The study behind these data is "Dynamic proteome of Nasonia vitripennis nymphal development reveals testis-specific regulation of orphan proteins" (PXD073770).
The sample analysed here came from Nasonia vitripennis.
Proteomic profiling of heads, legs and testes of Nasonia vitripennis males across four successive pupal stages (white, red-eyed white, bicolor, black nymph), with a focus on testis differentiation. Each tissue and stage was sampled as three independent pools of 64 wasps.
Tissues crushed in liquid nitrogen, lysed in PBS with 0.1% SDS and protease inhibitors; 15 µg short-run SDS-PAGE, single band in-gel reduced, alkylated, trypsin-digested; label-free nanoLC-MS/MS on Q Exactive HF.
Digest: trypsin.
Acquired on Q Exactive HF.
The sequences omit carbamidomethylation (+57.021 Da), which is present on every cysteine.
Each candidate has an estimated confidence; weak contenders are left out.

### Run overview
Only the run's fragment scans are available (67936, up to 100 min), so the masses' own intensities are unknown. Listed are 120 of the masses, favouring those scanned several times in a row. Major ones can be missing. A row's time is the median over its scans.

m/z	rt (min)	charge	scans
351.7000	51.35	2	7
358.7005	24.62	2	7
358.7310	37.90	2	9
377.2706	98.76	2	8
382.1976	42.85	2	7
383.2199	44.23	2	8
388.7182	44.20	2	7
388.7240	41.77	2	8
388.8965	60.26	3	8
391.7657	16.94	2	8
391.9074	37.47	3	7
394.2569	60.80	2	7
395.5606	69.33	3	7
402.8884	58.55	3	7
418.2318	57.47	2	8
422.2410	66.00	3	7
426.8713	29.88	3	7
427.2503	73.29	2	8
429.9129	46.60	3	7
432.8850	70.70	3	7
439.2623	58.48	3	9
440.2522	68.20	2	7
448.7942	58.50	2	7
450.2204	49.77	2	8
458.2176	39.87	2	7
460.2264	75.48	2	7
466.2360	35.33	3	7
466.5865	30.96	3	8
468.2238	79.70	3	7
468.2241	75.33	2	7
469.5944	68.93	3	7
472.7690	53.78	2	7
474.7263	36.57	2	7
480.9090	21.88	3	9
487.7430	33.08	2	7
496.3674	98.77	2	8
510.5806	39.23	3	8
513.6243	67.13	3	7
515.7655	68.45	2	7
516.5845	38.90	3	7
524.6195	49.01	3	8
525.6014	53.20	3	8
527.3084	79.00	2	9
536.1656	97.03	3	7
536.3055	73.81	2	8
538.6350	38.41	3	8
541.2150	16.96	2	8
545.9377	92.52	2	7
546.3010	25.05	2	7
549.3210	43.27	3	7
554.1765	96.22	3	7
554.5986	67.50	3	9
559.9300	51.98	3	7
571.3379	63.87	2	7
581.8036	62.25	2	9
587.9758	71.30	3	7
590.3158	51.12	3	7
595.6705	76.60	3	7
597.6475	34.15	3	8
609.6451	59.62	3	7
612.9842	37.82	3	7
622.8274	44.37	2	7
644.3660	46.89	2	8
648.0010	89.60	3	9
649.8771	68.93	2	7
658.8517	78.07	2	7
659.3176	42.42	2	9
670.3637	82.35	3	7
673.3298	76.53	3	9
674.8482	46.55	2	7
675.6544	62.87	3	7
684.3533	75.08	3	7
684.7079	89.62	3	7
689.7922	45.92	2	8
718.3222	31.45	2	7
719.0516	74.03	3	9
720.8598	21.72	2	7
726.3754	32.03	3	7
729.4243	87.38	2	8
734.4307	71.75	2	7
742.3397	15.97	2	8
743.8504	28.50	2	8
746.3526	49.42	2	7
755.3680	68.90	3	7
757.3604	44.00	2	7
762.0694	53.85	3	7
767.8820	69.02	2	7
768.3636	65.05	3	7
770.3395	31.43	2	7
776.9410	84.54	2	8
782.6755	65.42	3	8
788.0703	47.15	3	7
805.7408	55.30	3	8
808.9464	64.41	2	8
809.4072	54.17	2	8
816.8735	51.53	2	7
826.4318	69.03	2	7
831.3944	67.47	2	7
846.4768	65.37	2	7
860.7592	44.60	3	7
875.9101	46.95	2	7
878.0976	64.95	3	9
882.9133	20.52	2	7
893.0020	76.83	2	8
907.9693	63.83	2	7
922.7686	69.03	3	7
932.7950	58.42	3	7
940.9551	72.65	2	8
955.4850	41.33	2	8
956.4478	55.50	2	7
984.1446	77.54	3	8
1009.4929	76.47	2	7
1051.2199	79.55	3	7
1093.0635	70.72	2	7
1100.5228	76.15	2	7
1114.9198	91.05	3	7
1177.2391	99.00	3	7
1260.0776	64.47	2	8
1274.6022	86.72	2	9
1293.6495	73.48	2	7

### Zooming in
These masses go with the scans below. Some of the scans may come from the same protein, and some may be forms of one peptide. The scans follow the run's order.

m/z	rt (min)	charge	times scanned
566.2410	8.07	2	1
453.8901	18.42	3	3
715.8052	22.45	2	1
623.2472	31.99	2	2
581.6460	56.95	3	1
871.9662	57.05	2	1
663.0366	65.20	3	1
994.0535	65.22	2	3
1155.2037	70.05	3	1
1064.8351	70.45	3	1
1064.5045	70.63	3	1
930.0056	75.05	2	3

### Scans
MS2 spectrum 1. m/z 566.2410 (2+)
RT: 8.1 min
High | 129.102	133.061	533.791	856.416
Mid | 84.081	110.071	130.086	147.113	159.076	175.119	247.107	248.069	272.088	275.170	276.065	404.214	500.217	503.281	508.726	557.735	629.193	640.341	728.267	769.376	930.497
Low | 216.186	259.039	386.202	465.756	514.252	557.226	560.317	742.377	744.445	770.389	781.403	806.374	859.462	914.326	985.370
Fragment ions: 147.113 is y1; 275.170 is y3; 404.214 is y4; 503.281 is y5; 640.341 is y6; 769.376 is y7; 856.416 is y8; 508.726 is y9++; 276.065 is b2; 629.193 is b5; 728.267 is b6; 914.326 is b8; 985.370 is b9; 129.102 is y1-H2O; 130.086 is y1-NH3; 386.202 is y4-H2O; 500.217 is y9-NH3++; 248.069 is a2; 84.081 is immonium K-NH3; 110.071 is immonium H
Suggested sequence: DCSEHVEGAK (confidence 99%)

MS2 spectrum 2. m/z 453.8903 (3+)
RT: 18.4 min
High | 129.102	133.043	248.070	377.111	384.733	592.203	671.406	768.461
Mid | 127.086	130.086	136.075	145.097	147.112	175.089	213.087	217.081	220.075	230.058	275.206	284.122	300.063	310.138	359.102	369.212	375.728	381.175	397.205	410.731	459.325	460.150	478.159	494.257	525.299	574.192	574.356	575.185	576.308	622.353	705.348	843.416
Fragment ions: 147.112 is y1; 275.206 is y2; 459.325 is y4; 574.356 is y5; 671.406 is y6; 768.461 is y7; 384.733 is y7++; 248.070 is b2; 377.111 is b3; 478.159 is b4; 592.203 is b5; 129.102 is y1-H2O; 130.086 is y1-NH3; 375.728 is y7-H2O++; 230.058 is b2-H2O; 359.102 is b3-H2O; 460.150 is b4-H2O; 574.192 is b5-H2O; 133.043 is a1; 220.075 is a2; 213.087 is PD internal; 217.081 is SE internal; 284.122 is PDA internal; 310.138 is PPD internal; 381.175 is PPDA internal; 397.205 is PDAL internal; 494.257 is PPDAL internal; 525.299 is PDALK internal; 622.353 is PPDALK internal
Suggested sequence: CSETNPPDALKK (confidence 99%)

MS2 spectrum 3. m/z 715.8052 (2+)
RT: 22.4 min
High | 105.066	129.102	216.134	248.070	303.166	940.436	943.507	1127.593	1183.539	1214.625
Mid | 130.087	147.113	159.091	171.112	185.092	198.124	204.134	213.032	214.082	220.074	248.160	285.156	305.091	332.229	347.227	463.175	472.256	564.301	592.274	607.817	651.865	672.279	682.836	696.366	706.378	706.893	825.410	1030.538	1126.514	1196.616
Fragment ions: 147.113 is y1; 204.134 is y2; 332.229 is y3; 696.366 is y6; 825.410 is y7; 940.436 is y8; 1126.514 is y9; 1183.539 is y10; 592.274 is y10++; 248.070 is b2; 305.091 is b3; 129.102 is y1-H2O; 130.087 is y1-NH3; 220.074 is a2; 159.091 is immonium W
Suggested sequence: SCGWDESNYKGK (confidence 99%)
Probable second peptide in the scan: SKSPSPEQEIVTK/2 at m/z 715.38, with 216.134 is b2; 248.160 is y2; 303.166 is b3; 347.227 is y3; 943.507 is y8; 1030.538 is y9; 1127.593 is y10; 1214.625 is y11

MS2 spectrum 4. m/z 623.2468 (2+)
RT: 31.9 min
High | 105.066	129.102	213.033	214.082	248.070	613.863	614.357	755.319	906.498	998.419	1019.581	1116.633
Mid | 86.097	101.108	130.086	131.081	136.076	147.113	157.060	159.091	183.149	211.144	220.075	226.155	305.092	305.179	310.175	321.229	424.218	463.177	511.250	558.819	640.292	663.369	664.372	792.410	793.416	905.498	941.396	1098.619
Against scan 3, this peptide measures about 185.12 Da lighter. Shared peaks include scan 3's b2, b3 and y1. Shifted by that mass: scan 3's y6 to 511.250 (y4 here), y7 to 640.292 (y5 here), y8 to 755.319 (y6 here), y9 to 941.396 (y7 here), y10 to 998.419 (y8 here).
Fragment ions: 147.113 is y1; 310.175 is y2; 424.218 is y3; 511.250 is y4; 640.292 is y5; 755.319 is y6; 941.396 is y7; 998.419 is y8; 248.070 is b2; 305.092 is b3; 129.102 is y1-H2O; 130.086 is y1-NH3; 220.075 is a2; 101.108 is immonium K; 136.076 is immonium Y; 159.091 is immonium W
Suggested sequence: SCGWDESNYK (confidence 99%)

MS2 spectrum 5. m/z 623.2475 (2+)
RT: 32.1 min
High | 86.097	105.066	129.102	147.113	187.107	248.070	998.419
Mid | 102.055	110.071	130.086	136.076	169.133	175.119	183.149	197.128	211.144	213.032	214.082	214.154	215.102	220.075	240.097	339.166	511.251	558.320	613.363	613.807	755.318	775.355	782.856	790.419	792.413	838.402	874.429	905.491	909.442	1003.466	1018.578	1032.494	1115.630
The same precursor as scan 4 and at about the same time. Shared peaks include that scan's b2, y1, y4, y6 and y8.
Fragment ions: 147.113 is y1; 511.251 is y4; 755.318 is y6; 998.419 is y8; 248.070 is b2; 129.102 is y1-H2O; 130.086 is y1-NH3; 220.075 is a2; 102.055 is immonium E; 136.076 is immonium Y
Suggested sequence: SCGWDESNYK (confidence 90%)

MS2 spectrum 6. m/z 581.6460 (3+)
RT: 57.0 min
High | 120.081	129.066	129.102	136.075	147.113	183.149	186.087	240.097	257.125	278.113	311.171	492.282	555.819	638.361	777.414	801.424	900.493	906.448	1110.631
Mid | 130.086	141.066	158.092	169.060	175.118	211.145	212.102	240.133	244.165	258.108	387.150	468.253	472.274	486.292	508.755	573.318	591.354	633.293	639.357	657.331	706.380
Fragment ions: 147.113 is y1; 244.165 is y2; 468.253 is y4; 638.361 is y6; 801.424 is y7; 900.493 is y8; 1110.631 is y10; 555.819 is y10++; 186.087 is b2; 257.125 is b3; 633.293 is b6; 129.102 is y1-H2O; 130.086 is y1-NH3; 311.171 is y6-NH3++; 169.060 is b2-NH3; 240.097 is b3-NH3; 158.092 is a2; 183.149 is PI-CO internal; 211.145 is PI internal; 212.102 is NP internal; 278.113 is YN internal; 136.075 is immonium Y
Suggested sequence: ANAVYNPIVYGISHPK (confidence 99%)

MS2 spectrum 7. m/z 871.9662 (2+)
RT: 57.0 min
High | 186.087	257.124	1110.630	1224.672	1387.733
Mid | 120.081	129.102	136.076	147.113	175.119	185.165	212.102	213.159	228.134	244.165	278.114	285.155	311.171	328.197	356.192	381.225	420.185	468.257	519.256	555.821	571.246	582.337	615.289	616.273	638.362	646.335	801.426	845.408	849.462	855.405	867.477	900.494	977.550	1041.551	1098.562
Same neutral mass as scan 6, at another charge and at about the same time. Shared peaks include scan 6's y1, y2, y4, y6, y7, y8, y10 and y10++.
Fragment ions: 147.113 is y1; 244.165 is y2; 381.225 is y3; 468.257 is y4; 638.362 is y6; 801.426 is y7; 900.494 is y8; 1110.630 is y10; 555.821 is y10++; 1224.672 is y11; 1387.733 is y12; 186.087 is b2; 257.124 is b3; 356.192 is b4; 519.256 is b5; 129.102 is y1-H2O; 615.289 is b6-H2O; 616.273 is b6-NH3; 328.197 is a4; 185.165 is IV-CO internal; 212.102 is NP internal; 213.159 is IV internal; 278.114 is YN internal; 285.155 is NAV internal; 136.076 is immonium Y
Suggested sequence: ANAVYNPIVYGISHPK (confidence 99%)

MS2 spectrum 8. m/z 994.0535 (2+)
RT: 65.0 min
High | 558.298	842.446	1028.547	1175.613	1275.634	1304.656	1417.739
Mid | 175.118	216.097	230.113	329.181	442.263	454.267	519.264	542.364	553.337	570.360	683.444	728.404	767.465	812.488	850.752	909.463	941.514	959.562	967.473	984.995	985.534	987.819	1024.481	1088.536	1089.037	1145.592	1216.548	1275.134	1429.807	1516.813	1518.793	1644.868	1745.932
Fragment ions: 175.118 is y1; 558.298 is y5; 728.404 is y7; 842.446 is y8; 941.514 is y9; 1028.547 is y10; 1175.613 is y11; 1304.656 is y12; 1417.739 is y13; 1516.813 is y14; 1644.868 is y15; 570.360 is b5; 683.444 is b6; 812.488 is b7; 959.562 is b8; 1429.807 is b13; 454.267 is b4-NH3; 553.337 is b5-NH3; 542.364 is a5; 985.534 is prec-NH3++; 216.097 is NT internal; 230.113 is TQ internal; 329.181 is TQV internal; 442.263 is ITQV internal
Suggested sequence: KITQVIEFSVNGLPANTR (confidence 99%)

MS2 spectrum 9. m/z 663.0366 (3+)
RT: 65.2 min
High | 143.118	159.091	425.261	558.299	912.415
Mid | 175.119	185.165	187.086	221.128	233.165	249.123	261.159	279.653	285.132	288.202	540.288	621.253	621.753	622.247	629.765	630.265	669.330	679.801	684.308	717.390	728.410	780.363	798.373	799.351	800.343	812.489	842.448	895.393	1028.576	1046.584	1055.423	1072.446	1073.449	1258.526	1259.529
Same neutral mass as scan 8, at another charge and at about the same time. The peaks in common include scan 8's b7, y1, y5, y7 and y8.
Fragment ions: 175.119 is y1; 558.299 is y5; 279.653 is y5++; 728.410 is y7; 842.448 is y8; 812.489 is b7; 1046.584 is b9; 540.288 is y5-H2O; 1028.576 is b9-H2O
Suggested sequence: KITQVIEFSVNGLPANTR (confidence 90%)

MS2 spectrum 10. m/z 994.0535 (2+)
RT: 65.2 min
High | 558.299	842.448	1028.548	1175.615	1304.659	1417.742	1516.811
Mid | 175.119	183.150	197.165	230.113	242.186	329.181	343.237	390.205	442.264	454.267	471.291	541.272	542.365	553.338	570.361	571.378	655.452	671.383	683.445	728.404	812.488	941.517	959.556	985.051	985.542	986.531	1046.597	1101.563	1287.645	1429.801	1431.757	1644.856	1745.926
The same precursor as scan 8 and at about the same time. Recurring here: scan 8's y8, y9, y10, y11, y12, y13, y14 and y15.
Fragment ions: 175.119 is y1; 390.205 is y3; 558.299 is y5; 671.383 is y6; 728.404 is y7; 842.448 is y8; 941.517 is y9; 1028.548 is y10; 1175.615 is y11; 1304.659 is y12; 1417.742 is y13; 1516.811 is y14; 1644.856 is y15; 1745.926 is y16; 242.186 is b2; 343.237 is b3; 471.291 is b4; 570.361 is b5; 683.445 is b6; 812.488 is b7; 959.556 is b8; 1046.597 is b9; 1429.801 is b13; 541.272 is y5-NH3; 454.267 is b4-NH3; 553.338 is b5-NH3; 542.365 is a5; 655.452 is a6; 985.051 is prec-H2O++; 985.542 is prec-NH3++; 230.113 is TQ internal; 329.181 is TQV internal; 442.264 is ITQV internal
Suggested sequence: KITQVIEFSVNGLPANTR (confidence 99%)

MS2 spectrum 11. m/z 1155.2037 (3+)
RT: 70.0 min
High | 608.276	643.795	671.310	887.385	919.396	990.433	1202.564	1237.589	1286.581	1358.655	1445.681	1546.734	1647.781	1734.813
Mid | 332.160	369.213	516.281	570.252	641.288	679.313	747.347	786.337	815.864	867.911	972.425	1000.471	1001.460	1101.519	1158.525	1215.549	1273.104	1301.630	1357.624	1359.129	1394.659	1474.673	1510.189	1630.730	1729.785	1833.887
Fragment ions: 671.310 is y6; 786.337 is y7; 887.385 is y8; 1000.471 is y9; 1101.519 is y10; 1202.564 is y11; 1301.630 is y12; 1358.655 is y13; 1445.681 is y14; 1546.734 is y15; 1647.781 is y16; 1734.813 is y17; 867.911 is y17++; 1833.887 is y18; 1237.589 is y26++; 1273.104 is y27++; 1359.129 is y29++; 1394.659 is y30++; 1474.673 is y31++; 1510.189 is y32++; 332.160 is b3; 516.281 is b5; 747.347 is b7; 919.396 is b9; 990.433 is b10; 1158.525 is b12; 1215.549 is b13; 1286.581 is b14; 1357.624 is b15; 1630.730 is b18; 1729.785 is b19; 972.425 is b10-H2O; 369.213 is PSLA internal
Suggested sequence: FPSLACAGDAPAGAASDAVSTTSGVTTLTDHDKSNA (confidence 95%)

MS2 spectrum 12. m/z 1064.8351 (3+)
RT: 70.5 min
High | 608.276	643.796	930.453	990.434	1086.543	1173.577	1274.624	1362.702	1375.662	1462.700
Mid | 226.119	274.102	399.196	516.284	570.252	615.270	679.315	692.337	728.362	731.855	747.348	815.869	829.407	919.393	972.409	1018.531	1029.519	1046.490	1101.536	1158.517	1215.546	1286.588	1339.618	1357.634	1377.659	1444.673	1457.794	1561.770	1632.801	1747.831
Fragment ions: 399.196 is y3; 615.270 is y5; 728.362 is y6; 829.407 is y7; 930.453 is y8; 1029.519 is y9; 1086.543 is y10; 1173.577 is y11; 1274.624 is y12; 1375.662 is y13; 1462.700 is y14; 731.855 is y14++; 1561.770 is y15; 1632.801 is y16; 1747.831 is y17; 1101.536 is y23++; 516.284 is b5; 747.348 is b7; 919.393 is b9; 990.434 is b10; 1158.517 is b12; 1215.546 is b13; 1286.588 is b14; 1357.634 is b15; 1444.673 is b16; 972.409 is b10-H2O; 1339.618 is b15-H2O; 226.119 is PAG internal; 274.102 is ASD internal
Suggested sequence: FPSLACAGDAPAGAASDAVSTTSGVTTLTDHDK with an M+1 precursor (confidence 90%); or PFSLACAGDAPAGAASDAVSTTSGVTTLTDHDK with an M+1 precursor (confidence 10%)
These differ by one swap of neighbours.

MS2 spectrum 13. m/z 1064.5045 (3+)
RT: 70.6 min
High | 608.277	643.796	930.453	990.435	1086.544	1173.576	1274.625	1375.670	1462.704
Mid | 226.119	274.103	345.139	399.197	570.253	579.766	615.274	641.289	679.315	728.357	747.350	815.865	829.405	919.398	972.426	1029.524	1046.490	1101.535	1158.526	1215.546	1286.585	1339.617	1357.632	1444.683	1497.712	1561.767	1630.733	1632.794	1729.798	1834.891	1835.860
Against scan 11, the neutral mass is about 272.10 Da lighter. Recurring here: scan 11's b7, b9, b10, b12, b13, b14, b15 and b19. Moved by the same mass: that scan's y8 to 615.274 (y5 here), y9 to 728.357 (y6 here), y10 to 829.405 (y7 here), y11 to 930.453 (y8 here), y12 to 1029.524 (y9 here).
Fragment ions: 399.197 is y3; 615.274 is y5; 728.357 is y6; 829.405 is y7; 930.453 is y8; 1029.524 is y9; 1086.544 is y10; 1173.576 is y11; 1274.625 is y12; 1375.670 is y13; 1462.704 is y14; 1561.767 is y15; 1101.535 is y23++; 747.350 is b7; 919.398 is b9; 990.435 is b10; 1158.526 is b12; 1215.546 is b13; 1286.585 is b14; 1357.632 is b15; 1729.798 is b19; 1444.683 is y14-H2O; 972.426 is b10-H2O; 1339.617 is b15-H2O; 226.119 is PAG internal; 274.103 is ASD internal; 345.139 is AASD internal
Suggested sequence: FPSLACAGDAPAGAASDAVSTTSGVTTLTDHDK (confidence 55%); or PFSLACAGDAPAGAASDAVSTTSGVTTLTDHDK (confidence 30%)
These differ by one swap of neighbours.

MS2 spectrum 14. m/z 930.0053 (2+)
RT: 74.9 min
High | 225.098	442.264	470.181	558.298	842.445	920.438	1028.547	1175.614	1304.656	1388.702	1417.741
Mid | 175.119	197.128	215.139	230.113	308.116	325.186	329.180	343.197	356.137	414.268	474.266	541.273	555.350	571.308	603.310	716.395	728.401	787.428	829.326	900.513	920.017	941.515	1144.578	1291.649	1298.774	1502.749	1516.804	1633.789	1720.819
Relative to scan 9, the neutral mass is about 128.09 Da lighter. Shared peaks include scan 9's y1, y5, y7 and y8.
Fragment ions: 175.119 is y1; 558.298 is y5; 728.401 is y7; 842.445 is y8; 941.515 is y9; 1028.547 is y10; 1175.614 is y11; 1304.656 is y12; 1417.741 is y13; 1516.804 is y14; 215.139 is b2; 343.197 is b3; 442.264 is b4; 555.350 is b5; 541.273 is y5-NH3; 197.128 is b2-H2O; 325.186 is b3-H2O; 414.268 is a4; 230.113 is TQ internal; 329.180 is TQV internal
Suggested sequence: ITQVIEFSVNGLPANTR (confidence 99%)

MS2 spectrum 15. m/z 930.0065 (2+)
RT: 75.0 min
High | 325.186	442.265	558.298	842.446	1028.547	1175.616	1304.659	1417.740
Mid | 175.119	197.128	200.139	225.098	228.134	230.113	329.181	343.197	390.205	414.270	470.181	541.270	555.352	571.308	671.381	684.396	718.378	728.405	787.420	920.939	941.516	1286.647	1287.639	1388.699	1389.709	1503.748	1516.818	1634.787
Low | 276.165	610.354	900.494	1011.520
The same precursor as scan 14 and at about the same time. Recurring here: scan 14's y7, y8, y9, y10, y11, y12, y13 and y14.
Fragment ions: 175.119 is y1; 276.165 is y2; 390.205 is y3; 558.298 is y5; 671.381 is y6; 728.405 is y7; 842.446 is y8; 941.516 is y9; 1028.547 is y10; 1175.616 is y11; 1304.659 is y12; 1417.740 is y13; 1516.818 is y14; 343.197 is b3; 442.265 is b4; 555.352 is b5; 684.396 is b6; 541.270 is y5-NH3; 1011.520 is y10-NH3; 1286.647 is y12-H2O; 1287.639 is y12-NH3; 197.128 is b2-H2O; 325.186 is b3-H2O; 414.270 is a4; 200.139 is QV-CO internal; 228.134 is QV internal; 230.113 is TQ internal; 329.181 is TQV internal
Suggested sequence: ITQVIEFSVNGLPANTR (confidence 99%)

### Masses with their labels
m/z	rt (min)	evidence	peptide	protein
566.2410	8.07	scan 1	DCSEHVEGAK	Protein sleepless (A0A7M6UV42)
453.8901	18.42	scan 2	CSETNPPDALKK	Protein sleepless (A0A7M6UV42)
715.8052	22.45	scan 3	SCGWDESNYKGK	Protein sleepless (A0A7M6UV42)
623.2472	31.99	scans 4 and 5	SCGWDESNYK	Protein sleepless (A0A7M6UV42)
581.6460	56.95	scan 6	ANAVYNPIVYGISHPK	G-protein coupled receptors family 1 profile domain-containing protein (A0A7M6UDE7)
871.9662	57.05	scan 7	ANAVYNPIVYGISHPK	G-protein coupled receptors family 1 profile domain-containing protein (A0A7M6UDE7)
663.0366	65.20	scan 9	KITQVIEFSVNGLPANTR	Protein sleepless (A0A7M6UV42)
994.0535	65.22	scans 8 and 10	KITQVIEFSVNGLPANTR	Protein sleepless (A0A7M6UV42)
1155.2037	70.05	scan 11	FPSLACAGDAPAGAASDAVSTTSGVTTLTDHDKSNA	G-protein coupled receptors family 1 profile domain-containing protein (A0A7M6UDE7)
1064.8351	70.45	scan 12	FPSLACAGDAPAGAASDAVSTTSGVTTLTDHDK with an M+1 precursor	G-protein coupled receptors family 1 profile domain-containing protein (A0A7M6UDE7)
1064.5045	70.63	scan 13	FPSLACAGDAPAGAASDAVSTTSGVTTLTDHDK (uncertain)	G-protein coupled receptors family 1 profile domain-containing protein (A0A7M6UDE7), if the peptide is right
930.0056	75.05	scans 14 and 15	ITQVIEFSVNGLPANTR	Protein sleepless (A0A7M6UV42)

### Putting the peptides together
- Scans 1, 2, 3, 4, 5, 8, 9, 10, 14 and 15: 6 peptides of Protein sleepless (A0A7M6UV42). These scans cover residues 36-57, 63-80 and 84-95 of its 143 residues.
- Scans 6, 7, 11 and 12: 3 peptides of G-protein coupled receptors family 1 profile domain-containing protein (100122456, A0A7M6UDE7). These scans cover residues 327-342 and 351-386 of its 386 residues. Scan 13 may belong here too.